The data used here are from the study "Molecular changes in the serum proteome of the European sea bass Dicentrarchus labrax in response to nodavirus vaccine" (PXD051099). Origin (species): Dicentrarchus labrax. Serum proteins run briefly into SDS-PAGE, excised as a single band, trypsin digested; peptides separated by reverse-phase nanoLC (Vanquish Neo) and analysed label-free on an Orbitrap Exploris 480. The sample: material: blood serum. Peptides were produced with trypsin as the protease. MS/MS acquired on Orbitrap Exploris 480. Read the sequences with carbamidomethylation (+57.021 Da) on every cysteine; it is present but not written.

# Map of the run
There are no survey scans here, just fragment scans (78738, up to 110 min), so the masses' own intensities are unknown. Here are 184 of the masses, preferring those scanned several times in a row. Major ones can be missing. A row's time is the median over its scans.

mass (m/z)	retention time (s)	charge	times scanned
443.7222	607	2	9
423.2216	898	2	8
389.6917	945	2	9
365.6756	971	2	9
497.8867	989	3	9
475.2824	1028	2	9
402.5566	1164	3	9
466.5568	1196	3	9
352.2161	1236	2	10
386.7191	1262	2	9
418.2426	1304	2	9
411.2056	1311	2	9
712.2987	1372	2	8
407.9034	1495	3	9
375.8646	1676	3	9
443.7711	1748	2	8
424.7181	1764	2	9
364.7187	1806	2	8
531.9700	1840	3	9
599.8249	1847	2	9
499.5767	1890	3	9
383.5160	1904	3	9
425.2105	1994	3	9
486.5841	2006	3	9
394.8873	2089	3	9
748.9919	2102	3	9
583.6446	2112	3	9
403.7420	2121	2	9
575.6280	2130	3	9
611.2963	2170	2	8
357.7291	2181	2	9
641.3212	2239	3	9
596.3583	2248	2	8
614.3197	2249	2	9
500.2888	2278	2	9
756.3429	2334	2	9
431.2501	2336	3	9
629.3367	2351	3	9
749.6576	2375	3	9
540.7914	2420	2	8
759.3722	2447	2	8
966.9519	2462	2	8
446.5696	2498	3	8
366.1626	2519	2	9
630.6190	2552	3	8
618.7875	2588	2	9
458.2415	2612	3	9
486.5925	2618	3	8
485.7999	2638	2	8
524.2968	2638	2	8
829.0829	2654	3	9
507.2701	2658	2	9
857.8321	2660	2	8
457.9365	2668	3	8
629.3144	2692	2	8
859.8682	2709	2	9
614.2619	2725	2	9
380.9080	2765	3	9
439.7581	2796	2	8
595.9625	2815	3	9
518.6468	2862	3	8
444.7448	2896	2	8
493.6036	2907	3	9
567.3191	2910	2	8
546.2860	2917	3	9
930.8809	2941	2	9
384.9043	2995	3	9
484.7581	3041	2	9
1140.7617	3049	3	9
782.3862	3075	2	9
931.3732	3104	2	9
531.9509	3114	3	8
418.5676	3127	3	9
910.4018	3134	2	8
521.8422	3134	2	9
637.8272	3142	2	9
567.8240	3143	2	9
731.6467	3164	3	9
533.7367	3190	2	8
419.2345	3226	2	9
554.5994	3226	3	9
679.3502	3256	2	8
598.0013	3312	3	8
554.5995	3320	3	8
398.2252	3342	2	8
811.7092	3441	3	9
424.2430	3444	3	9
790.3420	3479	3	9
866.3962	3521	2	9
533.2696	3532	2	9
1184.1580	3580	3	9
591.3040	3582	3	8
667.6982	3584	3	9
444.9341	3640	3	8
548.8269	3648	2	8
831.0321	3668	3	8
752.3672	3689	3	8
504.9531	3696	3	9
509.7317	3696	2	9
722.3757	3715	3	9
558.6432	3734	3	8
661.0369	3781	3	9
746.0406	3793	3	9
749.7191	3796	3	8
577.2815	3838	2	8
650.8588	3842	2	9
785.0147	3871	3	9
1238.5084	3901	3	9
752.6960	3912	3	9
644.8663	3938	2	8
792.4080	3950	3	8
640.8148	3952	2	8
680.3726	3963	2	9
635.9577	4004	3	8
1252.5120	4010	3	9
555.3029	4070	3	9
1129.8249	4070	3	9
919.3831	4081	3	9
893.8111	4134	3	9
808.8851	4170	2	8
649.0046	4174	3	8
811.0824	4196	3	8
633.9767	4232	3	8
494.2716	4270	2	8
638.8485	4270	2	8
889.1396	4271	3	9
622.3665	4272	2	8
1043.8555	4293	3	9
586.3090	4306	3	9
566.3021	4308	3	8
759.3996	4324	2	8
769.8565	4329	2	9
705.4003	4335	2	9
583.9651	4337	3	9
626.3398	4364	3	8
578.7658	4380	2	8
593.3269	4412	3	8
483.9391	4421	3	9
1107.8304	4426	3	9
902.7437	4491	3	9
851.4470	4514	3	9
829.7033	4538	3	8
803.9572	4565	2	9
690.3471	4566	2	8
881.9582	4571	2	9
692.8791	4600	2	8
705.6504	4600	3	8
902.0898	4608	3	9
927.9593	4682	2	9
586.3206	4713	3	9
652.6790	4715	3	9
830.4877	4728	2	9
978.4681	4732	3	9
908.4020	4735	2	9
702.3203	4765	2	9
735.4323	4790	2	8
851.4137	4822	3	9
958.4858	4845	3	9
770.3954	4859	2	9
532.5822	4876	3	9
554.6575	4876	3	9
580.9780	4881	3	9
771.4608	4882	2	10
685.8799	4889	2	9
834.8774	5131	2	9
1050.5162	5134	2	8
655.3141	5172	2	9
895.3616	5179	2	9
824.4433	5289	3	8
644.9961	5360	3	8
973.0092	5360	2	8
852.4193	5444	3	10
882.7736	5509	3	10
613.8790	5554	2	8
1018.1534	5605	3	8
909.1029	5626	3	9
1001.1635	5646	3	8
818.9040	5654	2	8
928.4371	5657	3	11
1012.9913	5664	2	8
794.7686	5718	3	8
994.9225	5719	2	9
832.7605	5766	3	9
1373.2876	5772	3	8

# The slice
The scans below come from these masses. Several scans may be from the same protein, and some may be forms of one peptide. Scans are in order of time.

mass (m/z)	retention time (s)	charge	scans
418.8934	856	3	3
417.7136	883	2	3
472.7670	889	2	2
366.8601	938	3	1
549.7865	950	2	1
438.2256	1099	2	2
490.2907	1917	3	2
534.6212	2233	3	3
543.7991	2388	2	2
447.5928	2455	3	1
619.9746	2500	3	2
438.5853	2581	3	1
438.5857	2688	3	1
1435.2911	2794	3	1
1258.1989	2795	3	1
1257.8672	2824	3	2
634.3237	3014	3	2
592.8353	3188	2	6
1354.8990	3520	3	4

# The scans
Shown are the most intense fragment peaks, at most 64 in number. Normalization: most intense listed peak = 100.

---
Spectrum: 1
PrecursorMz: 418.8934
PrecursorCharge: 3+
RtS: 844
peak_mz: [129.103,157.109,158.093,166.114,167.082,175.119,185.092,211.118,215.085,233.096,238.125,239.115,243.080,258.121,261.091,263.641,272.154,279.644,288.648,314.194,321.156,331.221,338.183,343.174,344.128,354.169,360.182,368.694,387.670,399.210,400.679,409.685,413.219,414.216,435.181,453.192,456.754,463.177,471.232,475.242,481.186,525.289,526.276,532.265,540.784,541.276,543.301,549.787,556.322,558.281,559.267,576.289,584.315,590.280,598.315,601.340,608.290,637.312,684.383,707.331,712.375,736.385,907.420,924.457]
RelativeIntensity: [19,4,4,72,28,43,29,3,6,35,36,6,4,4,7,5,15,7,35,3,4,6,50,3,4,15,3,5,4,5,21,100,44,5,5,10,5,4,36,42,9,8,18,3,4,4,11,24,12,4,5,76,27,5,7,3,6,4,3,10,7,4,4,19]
Top hit: RGEAGLQPDRR
Estimated probability: 99%
Protein: B30.2/SPRY domain-containing protein (si:ch211-14a17.10, A0A8P4GA14)
Annotation: 175.119 -> y1+, 331.221 -> y2+, 166.114 -> y2++, 543.301 -> y4+, 272.154 -> y4++, 456.754 -> y8++, 549.787 -> y10++, 343.174 -> b3+, 471.232 -> b5+, 584.315 -> b6+, 712.375 -> b7+, 924.457 -> b9+, 540.784 -> b10++, 157.109 -> y1-H2O+, 158.093 -> y1-NH3+, 314.194 -> y2-NH3+, 525.289 -> y4-H2O+, 526.276 -> y4-NH3+, 263.641 -> y4-NH3++, 541.276 -> y10-NH3++, 907.420 -> b9-NH3+, 532.265 -> b10-NH3++, 556.322 -> a6+, 684.383 -> a7+, 413.219 -> parent-NH3+++

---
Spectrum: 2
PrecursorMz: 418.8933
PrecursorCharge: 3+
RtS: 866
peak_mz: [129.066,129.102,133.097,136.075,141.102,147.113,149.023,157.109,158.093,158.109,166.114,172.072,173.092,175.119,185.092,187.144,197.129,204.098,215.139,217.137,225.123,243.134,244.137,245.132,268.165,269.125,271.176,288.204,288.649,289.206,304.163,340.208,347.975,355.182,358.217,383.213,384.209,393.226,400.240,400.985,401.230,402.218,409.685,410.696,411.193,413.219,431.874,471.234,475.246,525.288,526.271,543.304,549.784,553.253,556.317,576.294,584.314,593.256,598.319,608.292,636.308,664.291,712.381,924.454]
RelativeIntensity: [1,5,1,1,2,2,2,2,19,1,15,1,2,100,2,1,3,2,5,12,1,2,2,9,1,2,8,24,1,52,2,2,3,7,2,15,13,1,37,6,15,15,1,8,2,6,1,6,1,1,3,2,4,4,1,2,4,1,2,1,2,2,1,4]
Same precursor as scan 1 and at about the same time. Recurring here: that scan's b5+, b6+, b7+, b9+, y1+, y2++, y4+ and y10++.
Top hit: RGEAGLQPDRR
Estimated probability: 98%
Protein: B30.2/SPRY domain-containing protein (si:ch211-14a17.10, A0A8P4GA14)
Annotation: 175.119 -> y1+, 166.114 -> y2++, 543.304 -> y4+, 549.784 -> y10++, 471.234 -> b5+, 584.314 -> b6+, 712.381 -> b7+, 924.454 -> b9+, 157.109 -> y1-H2O+, 158.093 -> y1-NH3+, 525.288 -> y4-H2O+, 526.271 -> y4-NH3+, 384.209 -> y6-NH3++, 556.317 -> a6+, 413.219 -> parent-NH3+++

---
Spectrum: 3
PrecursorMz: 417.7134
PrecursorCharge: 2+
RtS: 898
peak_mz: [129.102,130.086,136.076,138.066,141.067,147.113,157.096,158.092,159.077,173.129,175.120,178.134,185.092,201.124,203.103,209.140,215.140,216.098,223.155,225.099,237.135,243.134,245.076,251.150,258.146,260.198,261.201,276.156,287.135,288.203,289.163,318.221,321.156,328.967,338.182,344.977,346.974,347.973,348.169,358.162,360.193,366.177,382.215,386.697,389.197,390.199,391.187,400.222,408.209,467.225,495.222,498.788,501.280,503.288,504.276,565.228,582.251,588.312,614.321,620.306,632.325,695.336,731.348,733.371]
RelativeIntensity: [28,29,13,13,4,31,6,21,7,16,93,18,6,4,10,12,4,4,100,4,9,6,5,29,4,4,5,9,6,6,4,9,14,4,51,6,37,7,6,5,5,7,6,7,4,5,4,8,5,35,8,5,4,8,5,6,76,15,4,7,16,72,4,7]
Top hit: TTELNEK
Estimated probability: 90%
Protein: B30.2/SPRY domain-containing protein (si:ch211-14a17.10, A0A8P4GA14)
Annotation: 147.113 -> y1+, 276.156 -> y2+, 390.199 -> y3+, 632.325 -> y5+, 733.371 -> y6+, 203.103 -> b2+, 129.102 -> y1-H2O+, 130.086 -> y1-NH3+, 258.146 -> y2-H2O+, 614.321 -> y5-H2O+, 185.092 -> b2-H2O+

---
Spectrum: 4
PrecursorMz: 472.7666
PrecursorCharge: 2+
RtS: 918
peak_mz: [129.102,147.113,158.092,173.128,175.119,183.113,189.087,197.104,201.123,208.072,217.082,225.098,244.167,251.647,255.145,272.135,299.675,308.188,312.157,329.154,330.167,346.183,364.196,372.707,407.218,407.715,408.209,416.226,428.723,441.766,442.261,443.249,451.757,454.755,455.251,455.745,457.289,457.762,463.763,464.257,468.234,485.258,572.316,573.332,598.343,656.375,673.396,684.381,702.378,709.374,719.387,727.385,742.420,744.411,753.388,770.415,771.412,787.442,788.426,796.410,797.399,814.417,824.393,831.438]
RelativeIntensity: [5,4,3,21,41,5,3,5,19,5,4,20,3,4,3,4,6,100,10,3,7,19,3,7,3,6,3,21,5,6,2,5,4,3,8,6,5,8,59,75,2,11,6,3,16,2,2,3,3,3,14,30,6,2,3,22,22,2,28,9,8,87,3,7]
Top hit: ISELRGNR
Estimated probability: 99%
Protein: B30.2/SPRY domain-containing protein (si:ch211-14a17.10, A0A8P4GA14)
Annotation: 175.119 -> y1+, 346.183 -> y3+, 251.647 -> y4++, 308.188 -> y5++, 744.411 -> y6+, 372.707 -> y6++, 831.438 -> y7+, 416.226 -> y7++, 201.123 -> b2+, 330.167 -> b3+, 443.249 -> b4+, 656.375 -> b6+, 770.415 -> b7+, 158.092 -> y1-NH3+, 272.135 -> y2-NH3+, 329.154 -> y3-NH3+, 485.258 -> y4-NH3+, 598.343 -> y5-NH3+, 299.675 -> y5-NH3++, 727.385 -> y6-NH3+, 364.196 -> y6-NH3++, 814.417 -> y7-NH3+, 407.218 -> y7-H2O++, 407.715 -> y7-NH3++, 183.113 -> b2-H2O+, 312.157 -> b3-H2O+, 753.388 -> b7-NH3+, 173.128 -> a2+, 742.420 -> a7+, 463.763 -> parent-H2O++, 464.257 -> parent-NH3++, 189.087 -> internal-SE-CO, 217.082 -> internal-SE

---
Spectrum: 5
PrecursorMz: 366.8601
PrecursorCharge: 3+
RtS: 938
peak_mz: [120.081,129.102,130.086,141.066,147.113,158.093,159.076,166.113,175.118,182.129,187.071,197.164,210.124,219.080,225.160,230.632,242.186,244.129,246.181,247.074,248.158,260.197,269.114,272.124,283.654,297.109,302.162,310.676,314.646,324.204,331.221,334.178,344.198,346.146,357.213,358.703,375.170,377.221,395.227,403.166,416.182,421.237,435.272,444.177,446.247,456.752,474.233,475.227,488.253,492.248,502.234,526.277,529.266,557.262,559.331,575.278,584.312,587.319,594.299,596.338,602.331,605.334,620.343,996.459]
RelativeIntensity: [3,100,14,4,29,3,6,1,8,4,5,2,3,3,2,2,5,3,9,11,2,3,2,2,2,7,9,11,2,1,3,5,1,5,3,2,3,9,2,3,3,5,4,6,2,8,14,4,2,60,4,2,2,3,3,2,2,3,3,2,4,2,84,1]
Relative to scan 1, this peptide measures about 156.10 Da lighter. Recurring here: that scan's y1+, y2+, y2++ and y8++. Shifted by that mass: that scan's b3+ to 187.071 (b2+ here).
Top hit: GEAGLQPDRR
Estimated probability: 90%
Protein: B30.2/SPRY domain-containing protein (si:ch211-14a17.10, A0A8P4GA14)
Annotation: 175.118 -> y1+, 331.221 -> y2+, 166.113 -> y2++, 446.247 -> y3+, 421.237 -> y7++, 456.752 -> y8++, 187.071 -> b2+, 158.093 -> y1-NH3+, 526.277 -> y4-NH3+, 159.076 -> a2+

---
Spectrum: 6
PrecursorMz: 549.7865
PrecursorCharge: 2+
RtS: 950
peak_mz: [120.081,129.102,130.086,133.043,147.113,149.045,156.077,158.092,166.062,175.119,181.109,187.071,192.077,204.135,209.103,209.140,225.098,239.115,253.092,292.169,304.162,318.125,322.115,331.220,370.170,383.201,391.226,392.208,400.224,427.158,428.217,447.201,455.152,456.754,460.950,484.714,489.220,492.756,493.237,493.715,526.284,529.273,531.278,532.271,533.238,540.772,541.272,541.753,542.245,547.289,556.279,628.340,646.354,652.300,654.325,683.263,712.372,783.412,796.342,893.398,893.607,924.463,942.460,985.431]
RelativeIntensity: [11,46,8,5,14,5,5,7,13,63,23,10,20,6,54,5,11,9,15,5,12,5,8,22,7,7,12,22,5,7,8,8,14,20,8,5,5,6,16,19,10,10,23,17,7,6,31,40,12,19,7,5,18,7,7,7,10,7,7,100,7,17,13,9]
The same neutral mass as scan 5, at another charge and at about the same time. The peaks in common include scan 5's b2+, y1+, y2+ and y8++.
Top hit: GEAGLQPDRR
Estimated probability: 55%
Could also be: RGEAGLQPDR (40%)
Protein: B30.2/SPRY domain-containing protein (si:ch211-14a17.10, A0A8P4GA14), if the peptide is right
Annotation under the best match: 175.119 -> y1+, 331.220 -> y2+, 456.754 -> y8++, 187.071 -> b2+, 428.217 -> b5+, 556.279 -> b6+, 924.463 -> b9+, 158.092 -> y1-NH3+, 541.272 -> parent-NH3++

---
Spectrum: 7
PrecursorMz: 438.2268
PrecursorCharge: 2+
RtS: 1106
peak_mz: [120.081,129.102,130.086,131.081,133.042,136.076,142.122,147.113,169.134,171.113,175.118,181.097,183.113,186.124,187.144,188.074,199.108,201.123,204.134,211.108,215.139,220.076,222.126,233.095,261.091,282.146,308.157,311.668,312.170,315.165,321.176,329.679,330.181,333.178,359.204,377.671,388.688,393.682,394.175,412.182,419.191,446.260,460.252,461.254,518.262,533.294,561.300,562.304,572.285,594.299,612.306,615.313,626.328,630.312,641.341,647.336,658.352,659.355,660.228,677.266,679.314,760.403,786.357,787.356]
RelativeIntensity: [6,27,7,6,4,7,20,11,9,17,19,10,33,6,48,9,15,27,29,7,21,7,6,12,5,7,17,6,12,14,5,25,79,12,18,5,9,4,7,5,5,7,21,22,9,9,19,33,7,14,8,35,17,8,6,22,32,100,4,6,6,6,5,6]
Top hit: EVNSLEGK
Estimated probability: 98%
Protein: B30.2/SPRY domain-containing protein (si:ch211-14a17.10, A0A8P4GA14)
Annotation: 147.113 -> y1+, 204.134 -> y2+, 333.178 -> y3+, 446.260 -> y4+, 533.294 -> y5+, 647.336 -> y6+, 129.102 -> y1-H2O+, 130.086 -> y1-NH3+, 186.124 -> y2-H2O+, 630.312 -> y6-NH3+, 211.108 -> b2-H2O+, 412.182 -> b4-H2O+, 201.123 -> a2+, 315.165 -> a3+
Looks chimeric with: ITPTTPSR/2 at m/z 436.75, with 175.118 -> y1+, 215.139 -> b2+, 359.204 -> y3+, 460.252 -> y4+, 561.300 -> y5+, 658.352 -> y6+

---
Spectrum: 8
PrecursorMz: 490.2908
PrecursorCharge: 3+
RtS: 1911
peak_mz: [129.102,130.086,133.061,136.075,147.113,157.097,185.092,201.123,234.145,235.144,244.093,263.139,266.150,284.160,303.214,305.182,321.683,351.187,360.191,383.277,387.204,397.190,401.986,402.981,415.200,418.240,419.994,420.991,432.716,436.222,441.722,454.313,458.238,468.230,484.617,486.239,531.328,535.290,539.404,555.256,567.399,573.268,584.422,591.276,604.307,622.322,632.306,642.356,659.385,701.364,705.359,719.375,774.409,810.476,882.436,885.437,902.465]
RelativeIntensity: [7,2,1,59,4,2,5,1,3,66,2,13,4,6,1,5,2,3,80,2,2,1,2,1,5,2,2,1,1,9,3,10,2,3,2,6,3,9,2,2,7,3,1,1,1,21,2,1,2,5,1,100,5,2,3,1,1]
Top hit: RIIALQDQLDRK
Estimated probability: 90%
Protein: B30.2/SPRY domain-containing protein (si:ch211-14a17.10, A0A8P4GA14)
Annotation: 147.113 -> y1+, 303.214 -> y2+, 418.240 -> y3+, 531.328 -> y4+, 659.385 -> y5+, 774.409 -> y6+, 902.465 -> y7+, 383.277 -> b3+, 454.313 -> b4+, 567.399 -> b5+, 810.476 -> b7+, 129.102 -> y1-H2O+, 130.086 -> y1-NH3+, 642.356 -> y5-NH3+, 321.683 -> y5-NH3++, 885.437 -> y7-NH3+, 535.290 -> y9-NH3++, 539.404 -> a5+, 484.617 -> parent-NH3+++

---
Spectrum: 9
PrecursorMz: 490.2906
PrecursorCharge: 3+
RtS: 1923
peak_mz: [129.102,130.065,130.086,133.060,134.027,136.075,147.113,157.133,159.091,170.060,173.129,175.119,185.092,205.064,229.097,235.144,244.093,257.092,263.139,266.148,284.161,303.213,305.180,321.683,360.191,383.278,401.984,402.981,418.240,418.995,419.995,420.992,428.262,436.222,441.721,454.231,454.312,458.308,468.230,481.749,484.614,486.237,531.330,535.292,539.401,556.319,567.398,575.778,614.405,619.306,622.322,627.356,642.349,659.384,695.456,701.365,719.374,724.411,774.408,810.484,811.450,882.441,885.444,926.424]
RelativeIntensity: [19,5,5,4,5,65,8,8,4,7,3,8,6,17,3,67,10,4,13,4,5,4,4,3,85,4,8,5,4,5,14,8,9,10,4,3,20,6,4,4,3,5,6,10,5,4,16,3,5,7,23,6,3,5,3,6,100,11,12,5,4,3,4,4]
Same precursor as scan 8 and at about the same time. The peaks in common include that scan's b5+, b7+, y1+, y2+, y3+, y4+, y5+ and y6+.
Top hit: RIIALQDQLDRK
Estimated probability: 99%
Protein: B30.2/SPRY domain-containing protein (si:ch211-14a17.10, A0A8P4GA14)
Annotation: 147.113 -> y1+, 303.213 -> y2+, 418.240 -> y3+, 531.330 -> y4+, 659.384 -> y5+, 774.408 -> y6+, 383.278 -> b3+, 454.312 -> b4+, 567.398 -> b5+, 695.456 -> b6+, 810.484 -> b7+, 129.102 -> y1-H2O+, 130.086 -> y1-NH3+, 321.683 -> y5-NH3++, 885.444 -> y7-NH3+, 539.401 -> a5+, 484.614 -> parent-NH3+++

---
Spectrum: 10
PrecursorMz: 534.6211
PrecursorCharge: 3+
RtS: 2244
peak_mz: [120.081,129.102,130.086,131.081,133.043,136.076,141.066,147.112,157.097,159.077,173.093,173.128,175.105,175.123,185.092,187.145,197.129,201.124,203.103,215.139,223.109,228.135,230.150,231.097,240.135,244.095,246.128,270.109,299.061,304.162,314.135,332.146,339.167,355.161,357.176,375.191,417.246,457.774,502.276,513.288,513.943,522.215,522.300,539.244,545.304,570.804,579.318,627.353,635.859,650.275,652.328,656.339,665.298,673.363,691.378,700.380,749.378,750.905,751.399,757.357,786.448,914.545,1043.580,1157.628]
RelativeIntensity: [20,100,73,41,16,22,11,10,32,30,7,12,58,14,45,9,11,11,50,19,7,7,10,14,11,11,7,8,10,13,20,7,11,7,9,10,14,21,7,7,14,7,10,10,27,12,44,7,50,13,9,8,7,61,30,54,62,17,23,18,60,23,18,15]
Against scan 3, this peptide measures about 767.43 Da heavier. The peaks in common include scan 3's b2+. Shifted by that mass: scan 3's y1+ to 914.545 (y7+ here), y2+ to 1043.580 (y8+ here), y3+ to 1157.628 (y9+ here).
Top hit: TTELNEKIQQIER
Estimated probability: 99%
Protein: B30.2/SPRY domain-containing protein (si:ch211-14a17.10, A0A8P4GA14)
Annotation: 304.162 -> y2+, 417.246 -> y3+, 545.304 -> y4+, 673.363 -> y5+, 786.448 -> y6+, 914.545 -> y7+, 457.774 -> y7++, 1043.580 -> y8+, 522.300 -> y8++, 1157.628 -> y9+, 579.318 -> y9++, 635.859 -> y10++, 700.380 -> y11++, 750.905 -> y12++, 203.103 -> b2+, 332.146 -> b3+, 656.339 -> y5-NH3+, 513.288 -> y8-H2O++, 570.804 -> y9-NH3++, 627.353 -> y10-NH3++, 691.378 -> y11-H2O++, 185.092 -> b2-H2O+, 314.135 -> b3-H2O+, 228.135 -> internal-LN, 231.097 -> internal-TE, 244.095 -> internal-NE, 339.167 -> internal-ELN-H2O, 357.176 -> internal-ELN

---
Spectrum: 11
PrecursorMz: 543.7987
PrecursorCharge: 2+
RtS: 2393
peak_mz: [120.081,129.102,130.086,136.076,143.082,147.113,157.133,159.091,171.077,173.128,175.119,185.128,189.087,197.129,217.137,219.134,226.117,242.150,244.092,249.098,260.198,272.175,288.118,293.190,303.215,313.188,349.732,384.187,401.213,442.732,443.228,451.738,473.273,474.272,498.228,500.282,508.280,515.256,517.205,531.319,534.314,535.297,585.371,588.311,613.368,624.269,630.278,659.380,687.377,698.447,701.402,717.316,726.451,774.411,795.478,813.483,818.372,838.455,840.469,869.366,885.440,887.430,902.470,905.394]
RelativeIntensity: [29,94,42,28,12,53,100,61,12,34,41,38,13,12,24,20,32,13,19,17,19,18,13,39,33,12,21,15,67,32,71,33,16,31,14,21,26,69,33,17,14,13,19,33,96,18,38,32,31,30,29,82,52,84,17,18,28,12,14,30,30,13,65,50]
Relative to scan 9, the neutral mass is about 382.27 Da lighter. Shared peaks include scan 9's y1+, y2+, y4+, y5+ and y6+. Shifted by that mass: that scan's b5+ to 185.128 (b2+ here), b6+ to 313.188 (b3+ here).
Top hit: ALQDQLDRK
Estimated probability: 99%
Protein: B30.2/SPRY domain-containing protein (si:ch211-14a17.10, A0A8P4GA14)
Annotation: 147.113 -> y1+, 303.215 -> y2+, 531.319 -> y4+, 659.380 -> y5+, 774.411 -> y6+, 902.470 -> y7+, 451.738 -> y7++, 508.280 -> y8++, 185.128 -> b2+, 313.188 -> b3+, 129.102 -> y1-H2O+, 130.086 -> y1-NH3+, 401.213 -> y3-NH3+, 885.440 -> y7-NH3+, 442.732 -> y7-H2O++, 443.228 -> y7-NH3++, 157.133 -> a2+

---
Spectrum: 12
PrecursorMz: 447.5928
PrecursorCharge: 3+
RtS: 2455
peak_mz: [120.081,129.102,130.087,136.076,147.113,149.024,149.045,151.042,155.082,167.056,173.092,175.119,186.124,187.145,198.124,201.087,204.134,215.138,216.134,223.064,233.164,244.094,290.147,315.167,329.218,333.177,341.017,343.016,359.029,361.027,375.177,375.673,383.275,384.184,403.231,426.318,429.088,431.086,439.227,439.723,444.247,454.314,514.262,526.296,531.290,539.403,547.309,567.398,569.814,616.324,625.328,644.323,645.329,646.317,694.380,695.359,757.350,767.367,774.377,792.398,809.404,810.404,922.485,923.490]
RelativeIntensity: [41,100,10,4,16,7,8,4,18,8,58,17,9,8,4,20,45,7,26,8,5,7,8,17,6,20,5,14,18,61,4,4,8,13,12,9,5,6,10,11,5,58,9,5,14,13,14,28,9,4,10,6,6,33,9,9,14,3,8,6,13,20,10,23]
Relative to scan 9, the neutral mass is about 128.09 Da lighter. The peaks in common include scan 9's b3+, b4+ and b5+. Moved by the same mass: that scan's y2+ to 175.119 (y1+ here), y3+ to 290.147 (y2+ here), y4+ to 403.231 (y3+ here), y5+ to 531.290 (y4+ here), y6+ to 646.317 (y5+ here).
Top hit: RIIALQDQLDR
Estimated probability: 99%
Protein: B30.2/SPRY domain-containing protein (si:ch211-14a17.10, A0A8P4GA14)
Annotation: 175.119 -> y1+, 290.147 -> y2+, 403.231 -> y3+, 531.290 -> y4+, 646.317 -> y5+, 774.377 -> y6+, 383.275 -> b3+, 454.314 -> b4+, 567.398 -> b5+, 514.262 -> y4-NH3+, 757.350 -> y6-NH3+, 426.318 -> a4+, 539.403 -> a5+
Looks chimeric with: AESKIDFTLEGK/3 at m/z 446.57, with 147.113 -> y1+, 201.087 -> b2+, 204.134 -> y2+, 333.177 -> y3+, 547.309 -> y5+, 644.323 -> b6+, 694.380 -> y6+, 809.404 -> y7+, 922.485 -> y8+

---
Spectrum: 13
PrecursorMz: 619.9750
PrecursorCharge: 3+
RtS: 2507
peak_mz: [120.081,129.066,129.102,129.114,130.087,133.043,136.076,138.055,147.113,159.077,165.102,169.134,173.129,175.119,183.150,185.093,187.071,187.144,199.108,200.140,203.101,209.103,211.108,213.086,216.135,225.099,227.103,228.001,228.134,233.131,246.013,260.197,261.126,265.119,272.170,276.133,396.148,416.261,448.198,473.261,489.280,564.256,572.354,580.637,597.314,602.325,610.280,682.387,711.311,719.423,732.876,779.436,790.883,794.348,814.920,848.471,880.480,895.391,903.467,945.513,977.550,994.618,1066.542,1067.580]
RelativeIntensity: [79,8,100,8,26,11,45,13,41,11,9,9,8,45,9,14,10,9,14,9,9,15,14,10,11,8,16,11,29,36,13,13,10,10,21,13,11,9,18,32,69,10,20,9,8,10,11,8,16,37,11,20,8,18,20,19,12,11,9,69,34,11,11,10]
Top hit: HAANSTETTPEFGVLQR
Estimated probability: 99%
Protein: B30.2/SPRY domain-containing protein (si:ch211-14a17.10, A0A8P4GA14)
Annotation: 175.119 -> y1+, 416.261 -> y3+, 572.354 -> y5+, 719.423 -> y6+, 848.471 -> y7+, 945.513 -> y8+, 473.261 -> y8++, 732.876 -> y13++, 209.103 -> b2+, 711.311 -> b7+, 564.256 -> b6-H2O+, 794.348 -> b8-H2O+, 895.391 -> b9-H2O+, 448.198 -> b9-H2O++, 120.081 -> imm(F), 129.114 -> imm(R)

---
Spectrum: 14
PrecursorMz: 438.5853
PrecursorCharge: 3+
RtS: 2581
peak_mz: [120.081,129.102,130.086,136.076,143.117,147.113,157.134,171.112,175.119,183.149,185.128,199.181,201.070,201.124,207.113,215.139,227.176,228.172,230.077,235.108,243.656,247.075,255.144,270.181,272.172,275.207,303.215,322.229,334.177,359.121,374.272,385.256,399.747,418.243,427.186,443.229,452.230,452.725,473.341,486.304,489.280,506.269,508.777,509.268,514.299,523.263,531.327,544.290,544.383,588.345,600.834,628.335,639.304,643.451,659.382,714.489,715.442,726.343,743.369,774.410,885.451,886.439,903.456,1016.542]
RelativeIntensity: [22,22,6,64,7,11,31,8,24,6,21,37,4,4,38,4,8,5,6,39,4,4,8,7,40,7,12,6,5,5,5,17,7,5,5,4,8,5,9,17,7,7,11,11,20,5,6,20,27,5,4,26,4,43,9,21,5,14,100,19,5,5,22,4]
Relative to scan 9, this peptide measures about 155.12 Da lighter. Recurring here: scan 9's y1+, y2+, y3+, y4+, y5+ and y6+.
Top hit: IIALQ(deam)DQLDRK
Estimated probability: 99%
Protein: B30.2/SPRY domain-containing protein (si:ch211-14a17.10, A0A8P4GA14)
Annotation: 147.113 -> y1+, 303.215 -> y2+, 418.243 -> y3+, 531.327 -> y4+, 659.382 -> y5+, 774.410 -> y6+, 903.456 -> y7+, 452.230 -> y7++, 1016.542 -> y8+, 508.777 -> y8++, 544.290 -> y9++, 600.834 -> y10++, 227.176 -> b2+, 129.102 -> y1-H2O+, 130.086 -> y1-NH3+, 514.299 -> y4-NH3+, 885.451 -> y7-H2O+, 886.439 -> y7-NH3+, 443.229 -> y7-H2O++, 199.181 -> a2+

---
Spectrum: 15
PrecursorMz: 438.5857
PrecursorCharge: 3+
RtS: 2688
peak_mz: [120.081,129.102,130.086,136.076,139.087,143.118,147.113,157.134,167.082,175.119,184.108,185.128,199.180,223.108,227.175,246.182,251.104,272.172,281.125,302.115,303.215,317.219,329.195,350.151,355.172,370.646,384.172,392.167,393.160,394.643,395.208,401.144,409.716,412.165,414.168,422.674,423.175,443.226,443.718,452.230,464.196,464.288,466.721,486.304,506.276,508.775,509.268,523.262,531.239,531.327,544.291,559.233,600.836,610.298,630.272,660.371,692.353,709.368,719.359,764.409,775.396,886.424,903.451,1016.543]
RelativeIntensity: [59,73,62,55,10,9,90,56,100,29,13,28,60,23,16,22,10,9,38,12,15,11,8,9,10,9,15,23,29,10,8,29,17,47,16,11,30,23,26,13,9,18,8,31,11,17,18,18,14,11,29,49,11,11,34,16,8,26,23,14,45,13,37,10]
Same precursor as scan 14, but 2 min later. A modification may sit on another residue here, which would move the fragments between the two sites. Shared peaks include scan 14's y2+, y4+, y7+, y7++, y8+, y8++, y9++ and y10++.
Top hit: IIALQDQ(deam)LDRK
Estimated probability: 99%
Protein: B30.2/SPRY domain-containing protein (si:ch211-14a17.10, A0A8P4GA14)
Annotation: 147.113 -> y1+, 303.215 -> y2+, 531.327 -> y4+, 660.371 -> y5+, 775.396 -> y6+, 903.451 -> y7+, 452.230 -> y7++, 1016.543 -> y8+, 508.775 -> y8++, 544.291 -> y9++, 600.836 -> y10++, 227.175 -> b2+, 129.102 -> y1-H2O+, 130.086 -> y1-NH3+, 886.424 -> y7-NH3+, 443.226 -> y7-H2O++, 443.718 -> y7-NH3++, 199.180 -> a2+

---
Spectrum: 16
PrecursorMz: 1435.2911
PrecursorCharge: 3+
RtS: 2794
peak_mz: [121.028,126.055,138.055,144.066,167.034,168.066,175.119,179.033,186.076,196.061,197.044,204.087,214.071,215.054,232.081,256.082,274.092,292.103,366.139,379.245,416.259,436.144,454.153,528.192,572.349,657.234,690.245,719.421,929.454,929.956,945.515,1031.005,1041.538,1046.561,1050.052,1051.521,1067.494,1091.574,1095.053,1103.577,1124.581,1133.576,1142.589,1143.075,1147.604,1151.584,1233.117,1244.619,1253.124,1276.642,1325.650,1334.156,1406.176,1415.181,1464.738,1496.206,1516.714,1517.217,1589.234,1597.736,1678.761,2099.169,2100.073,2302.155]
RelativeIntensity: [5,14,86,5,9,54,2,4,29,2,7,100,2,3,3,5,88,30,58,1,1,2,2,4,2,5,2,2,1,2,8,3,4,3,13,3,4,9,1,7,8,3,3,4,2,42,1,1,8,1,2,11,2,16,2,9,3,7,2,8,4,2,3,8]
Top hit: IKHAAN(HexNAc4Hex5NeuAc2)STETTPEFGVLQR
Estimated probability: 90%
Protein: B30.2/SPRY domain-containing protein (si:ch211-14a17.10, A0A8P4GA14)
Annotation: 175.119 -> y1+, 416.259 -> y3+, 572.349 -> y5+, 719.421 -> y6+, 945.515 -> y8+, 1046.561 -> y9+, 1147.604 -> y10+, 1276.642 -> y11+, 1464.738 -> y13+, 929.454 -> y17++, 379.245 -> b3+, 138.055 -> HexNAc fragment, 144.066 -> HexNAc fragment, 168.066 -> HexNAc-2H2O, 186.076 -> HexNAc-H2O, 204.087 -> HexNAc, 274.092 -> NeuAc-H2O, 292.103 -> NeuAc, 366.139 -> HexHexNAc, 528.192 -> Hex2HexNAc, 657.234 -> HexHexNAcNeuAc, 1050.052 -> Y0++, 1151.584 -> Y1++, 1253.124 -> Y2++, 1334.156 -> Y3++, 1415.181 -> Y4++, 1496.206 -> Y5++, 2302.155 -> Y1+, 929.956 -> y17++ isotope

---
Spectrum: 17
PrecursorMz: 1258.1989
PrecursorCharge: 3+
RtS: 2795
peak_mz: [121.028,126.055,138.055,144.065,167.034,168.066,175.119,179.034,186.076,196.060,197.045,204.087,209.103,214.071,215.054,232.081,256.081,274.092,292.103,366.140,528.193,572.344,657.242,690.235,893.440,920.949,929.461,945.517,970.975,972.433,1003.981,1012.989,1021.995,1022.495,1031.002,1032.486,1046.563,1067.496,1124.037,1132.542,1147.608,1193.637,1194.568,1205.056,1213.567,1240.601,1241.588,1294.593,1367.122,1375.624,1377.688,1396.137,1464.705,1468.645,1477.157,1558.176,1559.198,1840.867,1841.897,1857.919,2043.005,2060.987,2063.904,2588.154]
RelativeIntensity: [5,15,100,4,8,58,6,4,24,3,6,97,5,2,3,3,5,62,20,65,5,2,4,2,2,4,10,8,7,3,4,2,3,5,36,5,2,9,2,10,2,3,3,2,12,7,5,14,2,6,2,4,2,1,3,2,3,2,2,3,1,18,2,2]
Top hit: HAAN(HexNAc4Hex5NeuAc1)STETTPEFGVLQR picked at isotope +1
Estimated probability: 90%
Protein: B30.2/SPRY domain-containing protein (si:ch211-14a17.10, A0A8P4GA14)
Annotation: 175.119 -> y1+, 572.344 -> y5+, 945.517 -> y8+, 1046.563 -> y9+, 1147.608 -> y10+, 1377.688 -> y12+, 1464.705 -> y13+, 209.103 -> b2+, 138.055 -> HexNAc fragment, 144.065 -> HexNAc fragment, 168.066 -> HexNAc-2H2O, 186.076 -> HexNAc-H2O, 204.087 -> HexNAc, 274.092 -> NeuAc-H2O, 292.103 -> NeuAc, 366.140 -> HexHexNAc, 528.193 -> Hex2HexNAc, 657.242 -> HexHexNAcNeuAc, 929.461 -> Y0++, 1031.002 -> Y1++, 1132.542 -> Y2++, 1213.567 -> Y3++, 1294.593 -> Y4++, 1375.624 -> Y5++, 1857.919 -> Y0+, 2060.987 -> Y1+, 2588.154 -> Y4+

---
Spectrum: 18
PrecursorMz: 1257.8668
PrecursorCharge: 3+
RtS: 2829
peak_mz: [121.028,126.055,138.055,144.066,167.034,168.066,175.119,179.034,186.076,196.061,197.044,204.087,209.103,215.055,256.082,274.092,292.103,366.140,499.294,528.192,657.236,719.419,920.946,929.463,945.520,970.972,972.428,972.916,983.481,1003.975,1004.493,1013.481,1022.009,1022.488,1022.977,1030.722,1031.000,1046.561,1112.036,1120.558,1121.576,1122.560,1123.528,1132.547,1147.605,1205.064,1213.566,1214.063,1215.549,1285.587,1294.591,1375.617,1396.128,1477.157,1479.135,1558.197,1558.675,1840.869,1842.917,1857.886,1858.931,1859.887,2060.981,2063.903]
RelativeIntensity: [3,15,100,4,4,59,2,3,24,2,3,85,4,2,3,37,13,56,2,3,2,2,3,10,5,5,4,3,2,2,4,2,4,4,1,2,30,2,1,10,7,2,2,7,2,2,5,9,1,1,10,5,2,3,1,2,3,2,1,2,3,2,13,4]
Top hit: HAAN(HexNAc4Hex5NeuAc1)STETTPEFGVLQR
Estimated probability: 90%
Protein: B30.2/SPRY domain-containing protein (si:ch211-14a17.10, A0A8P4GA14)
Annotation: 175.119 -> y1+, 719.419 -> y6+, 945.520 -> y8+, 1046.561 -> y9+, 1147.605 -> y10+, 209.103 -> b2+, 138.055 -> HexNAc fragment, 144.066 -> HexNAc fragment, 168.066 -> HexNAc-2H2O, 186.076 -> HexNAc-H2O, 204.087 -> HexNAc, 274.092 -> NeuAc-H2O, 292.103 -> NeuAc, 366.140 -> HexHexNAc, 528.192 -> Hex2HexNAc, 657.236 -> HexHexNAcNeuAc, 929.463 -> Y0++, 1031.000 -> Y1++, 1132.547 -> Y2++, 1213.566 -> Y3++, 1294.591 -> Y4++, 1375.617 -> Y5++, 2060.981 -> Y1+, 1214.063 -> Y3++ isotope

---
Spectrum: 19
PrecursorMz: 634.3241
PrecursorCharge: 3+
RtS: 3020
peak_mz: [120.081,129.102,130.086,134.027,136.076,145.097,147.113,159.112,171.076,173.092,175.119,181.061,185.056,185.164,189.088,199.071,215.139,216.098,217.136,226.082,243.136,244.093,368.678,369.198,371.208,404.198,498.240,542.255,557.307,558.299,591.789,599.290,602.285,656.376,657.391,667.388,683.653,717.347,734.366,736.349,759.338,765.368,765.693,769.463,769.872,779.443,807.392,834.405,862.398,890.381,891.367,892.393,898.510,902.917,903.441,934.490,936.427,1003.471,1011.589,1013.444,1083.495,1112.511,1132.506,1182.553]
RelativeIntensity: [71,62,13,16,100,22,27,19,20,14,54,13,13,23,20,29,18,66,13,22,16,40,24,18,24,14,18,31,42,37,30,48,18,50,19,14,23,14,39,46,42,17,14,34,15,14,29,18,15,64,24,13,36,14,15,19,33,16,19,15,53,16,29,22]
Top hit: GNRDAGSTMLELVSVHSK
Estimated probability: 99%
Protein: B30.2/SPRY domain-containing protein (si:ch211-14a17.10, A0A8P4GA14)
Annotation: 147.113 -> y1+, 371.208 -> y3+, 557.307 -> y5+, 656.376 -> y6+, 769.463 -> y7+, 898.510 -> y8+, 1011.589 -> y9+, 759.338 -> b8+, 890.381 -> b9+, 1003.471 -> b10+, 1132.506 -> b11+, 834.405 -> b16++, 129.102 -> y1-H2O+, 130.086 -> y1-NH3+, 216.098 -> internal-AGS, 244.093 -> internal-DAG

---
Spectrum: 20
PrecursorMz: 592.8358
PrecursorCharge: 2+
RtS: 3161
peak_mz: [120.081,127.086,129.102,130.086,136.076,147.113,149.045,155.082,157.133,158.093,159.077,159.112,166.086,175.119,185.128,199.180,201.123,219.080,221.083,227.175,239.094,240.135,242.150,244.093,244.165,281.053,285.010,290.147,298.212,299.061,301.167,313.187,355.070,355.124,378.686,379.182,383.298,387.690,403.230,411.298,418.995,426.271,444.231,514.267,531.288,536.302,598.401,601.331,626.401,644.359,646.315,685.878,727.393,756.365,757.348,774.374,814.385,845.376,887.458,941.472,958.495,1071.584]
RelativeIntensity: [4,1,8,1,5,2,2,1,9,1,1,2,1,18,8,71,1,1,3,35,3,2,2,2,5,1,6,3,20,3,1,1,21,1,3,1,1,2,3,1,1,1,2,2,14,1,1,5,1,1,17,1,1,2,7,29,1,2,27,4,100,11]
Relative to scan 12, this peptide measures about 156.10 Da lighter. Shared peaks include that scan's y1+, y2+, y3+, y4+, y5+ and y6+. Moved by the same mass: that scan's b3+ to 227.175 (b2+ here), b4+ to 298.212 (b3+ here), b5+ to 411.298 (b4+ here).
Top hit: IIALQDQLDR
Estimated probability: 99%
Protein: B30.2/SPRY domain-containing protein (si:ch211-14a17.10, A0A8P4GA14)
Annotation: 175.119 -> y1+, 290.147 -> y2+, 403.230 -> y3+, 531.288 -> y4+, 646.315 -> y5+, 774.374 -> y6+, 387.690 -> y6++, 887.458 -> y7+, 444.231 -> y7++, 958.495 -> y8+, 1071.584 -> y9+, 227.175 -> b2+, 298.212 -> b3+, 411.298 -> b4+, 158.093 -> y1-NH3+, 514.267 -> y4-NH3+, 756.365 -> y6-H2O+, 757.348 -> y6-NH3+, 378.686 -> y6-H2O++, 941.472 -> y8-NH3+, 199.180 -> a2+, 157.133 -> internal-IA-CO, 185.128 -> internal-IA, 242.150 -> internal-LQ, 244.093 -> internal-QD, 313.187 -> internal-ALQ, 426.271 -> internal-IALQ

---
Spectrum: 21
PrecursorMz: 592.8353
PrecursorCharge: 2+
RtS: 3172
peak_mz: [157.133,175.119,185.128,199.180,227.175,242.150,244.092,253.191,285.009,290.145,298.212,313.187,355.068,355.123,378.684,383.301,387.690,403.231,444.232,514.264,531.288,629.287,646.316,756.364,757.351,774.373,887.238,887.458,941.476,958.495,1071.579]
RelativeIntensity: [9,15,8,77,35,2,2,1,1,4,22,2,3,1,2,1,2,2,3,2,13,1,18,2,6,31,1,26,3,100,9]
Same precursor as scan 20 and at about the same time. Recurring here: scan 20's y4+, y5+, y6+, y6++, y7+, y7++, y8+ and y9+.
Top hit: IIALQDQLDR
Estimated probability: 99%
Protein: B30.2/SPRY domain-containing protein (si:ch211-14a17.10, A0A8P4GA14)
Annotation: 175.119 -> y1+, 290.145 -> y2+, 403.231 -> y3+, 531.288 -> y4+, 646.316 -> y5+, 774.373 -> y6+, 387.690 -> y6++, 887.458 -> y7+, 444.232 -> y7++, 958.495 -> y8+, 1071.579 -> y9+, 227.175 -> b2+, 298.212 -> b3+, 514.264 -> y4-NH3+, 629.287 -> y5-NH3+, 756.364 -> y6-H2O+, 757.351 -> y6-NH3+, 378.684 -> y6-H2O++, 941.476 -> y8-NH3+, 199.180 -> a2+, 157.133 -> internal-IA-CO, 185.128 -> internal-IA, 242.150 -> internal-LQ, 244.092 -> internal-QD, 313.187 -> internal-ALQ

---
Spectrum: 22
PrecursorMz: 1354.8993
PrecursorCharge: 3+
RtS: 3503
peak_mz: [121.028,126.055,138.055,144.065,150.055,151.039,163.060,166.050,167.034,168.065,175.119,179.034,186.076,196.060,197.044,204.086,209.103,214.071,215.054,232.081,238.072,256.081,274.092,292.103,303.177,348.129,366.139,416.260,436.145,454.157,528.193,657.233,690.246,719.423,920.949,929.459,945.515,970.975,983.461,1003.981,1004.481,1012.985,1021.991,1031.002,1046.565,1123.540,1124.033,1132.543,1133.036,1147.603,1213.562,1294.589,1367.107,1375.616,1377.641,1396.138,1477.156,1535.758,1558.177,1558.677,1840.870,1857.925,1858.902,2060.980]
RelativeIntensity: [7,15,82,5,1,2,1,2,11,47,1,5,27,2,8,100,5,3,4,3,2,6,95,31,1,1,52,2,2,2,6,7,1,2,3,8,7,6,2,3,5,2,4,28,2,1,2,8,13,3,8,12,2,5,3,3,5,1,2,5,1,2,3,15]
Top hit: HAAN(HexNAc4Hex5NeuAc2)STETTPEFGVLQR
Estimated probability: 90%
Protein: B30.2/SPRY domain-containing protein (si:ch211-14a17.10, A0A8P4GA14)
Annotation: 175.119 -> y1+, 303.177 -> y2+, 416.260 -> y3+, 719.423 -> y6+, 945.515 -> y8+, 1046.565 -> y9+, 1147.603 -> y10+, 209.103 -> b2+, 138.055 -> HexNAc fragment, 144.065 -> HexNAc fragment, 168.065 -> HexNAc-2H2O, 186.076 -> HexNAc-H2O, 204.086 -> HexNAc, 274.092 -> NeuAc-H2O, 292.103 -> NeuAc, 366.139 -> HexHexNAc, 528.193 -> Hex2HexNAc, 657.233 -> HexHexNAcNeuAc, 929.459 -> Y0++, 1031.002 -> Y1++, 1132.543 -> Y2++, 1213.562 -> Y3++, 1294.589 -> Y4++, 1375.616 -> Y5++, 1857.925 -> Y0+, 2060.980 -> Y1+, 1133.036 -> Y2++ isotope

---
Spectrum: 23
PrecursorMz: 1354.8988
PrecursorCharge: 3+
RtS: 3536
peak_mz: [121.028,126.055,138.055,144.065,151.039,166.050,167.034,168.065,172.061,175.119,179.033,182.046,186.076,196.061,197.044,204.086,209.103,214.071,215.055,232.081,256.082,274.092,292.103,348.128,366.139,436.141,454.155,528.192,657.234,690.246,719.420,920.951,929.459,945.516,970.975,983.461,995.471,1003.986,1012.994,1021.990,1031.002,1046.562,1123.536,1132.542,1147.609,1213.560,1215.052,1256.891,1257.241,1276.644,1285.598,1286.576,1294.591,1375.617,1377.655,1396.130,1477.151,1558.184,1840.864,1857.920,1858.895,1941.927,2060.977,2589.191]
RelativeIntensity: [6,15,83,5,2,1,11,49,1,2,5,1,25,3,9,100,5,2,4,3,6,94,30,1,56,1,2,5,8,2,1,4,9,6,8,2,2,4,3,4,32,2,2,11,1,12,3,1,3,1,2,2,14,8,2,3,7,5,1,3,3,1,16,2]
Top hit: HAAN(HexNAc4Hex5NeuAc2)STETTPEFGVLQR
Estimated probability: 90%
Protein: B30.2/SPRY domain-containing protein (si:ch211-14a17.10, A0A8P4GA14)
Annotation: 175.119 -> y1+, 719.420 -> y6+, 945.516 -> y8+, 1046.562 -> y9+, 1147.609 -> y10+, 1276.644 -> y11+, 209.103 -> b2+, 138.055 -> HexNAc fragment, 144.065 -> HexNAc fragment, 168.065 -> HexNAc-2H2O, 186.076 -> HexNAc-H2O, 204.086 -> HexNAc, 274.092 -> NeuAc-H2O, 292.103 -> NeuAc, 366.139 -> HexHexNAc, 528.192 -> Hex2HexNAc, 657.234 -> HexHexNAcNeuAc, 929.459 -> Y0++, 1031.002 -> Y1++, 1132.542 -> Y2++, 1213.560 -> Y3++, 1294.591 -> Y4++, 1375.617 -> Y5++, 1857.920 -> Y0+, 2060.977 -> Y1+

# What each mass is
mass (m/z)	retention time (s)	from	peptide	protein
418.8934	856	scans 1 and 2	RGEAGLQPDRR	si:ch211-14a17.10
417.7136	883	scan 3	TTELNEK	si:ch211-14a17.10
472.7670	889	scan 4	ISELRGNR	si:ch211-14a17.10
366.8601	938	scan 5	GEAGLQPDRR	si:ch211-14a17.10
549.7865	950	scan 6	GEAGLQPDRR (uncertain)	si:ch211-14a17.10, if the peptide is right
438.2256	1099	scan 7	EVNSLEGK	si:ch211-14a17.10
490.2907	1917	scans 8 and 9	RIIALQDQLDRK	si:ch211-14a17.10
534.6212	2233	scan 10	TTELNEKIQQIER	si:ch211-14a17.10
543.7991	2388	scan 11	ALQDQLDRK	si:ch211-14a17.10
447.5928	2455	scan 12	RIIALQDQLDR	si:ch211-14a17.10
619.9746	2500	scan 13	HAANSTETTPEFGVLQR	si:ch211-14a17.10
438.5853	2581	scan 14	IIALQ(deam)DQLDRK	si:ch211-14a17.10
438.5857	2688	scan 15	IIALQDQ(deam)LDRK	si:ch211-14a17.10
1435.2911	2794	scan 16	IKHAAN(HexNAc4Hex5NeuAc2)STETTPEFGVLQR	si:ch211-14a17.10
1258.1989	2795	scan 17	HAAN(HexNAc4Hex5NeuAc1)STETTPEFGVLQR picked at isotope +1	si:ch211-14a17.10
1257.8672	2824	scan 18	HAAN(HexNAc4Hex5NeuAc1)STETTPEFGVLQR	si:ch211-14a17.10
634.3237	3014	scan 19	GNRDAGSTMLELVSVHSK	si:ch211-14a17.10
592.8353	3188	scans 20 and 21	IIALQDQLDR	si:ch211-14a17.10
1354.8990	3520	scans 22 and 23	HAAN(HexNAc4Hex5NeuAc2)STETTPEFGVLQR	si:ch211-14a17.10

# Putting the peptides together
- Scans 1, 2, 3, 4, 5, 7, 8, 9, 10, 11, 12, 13, 14, 15, 16, 17, 18, 19, 20, 21, 22 and 23: 14 peptides of B30.2/SPRY domain-containing protein (si:ch211-14a17.10, A0A8P4GA14). These scans cover residues 158-184, 190-202 and 230-274 of its 1580 residues. Scan 6 may belong here too.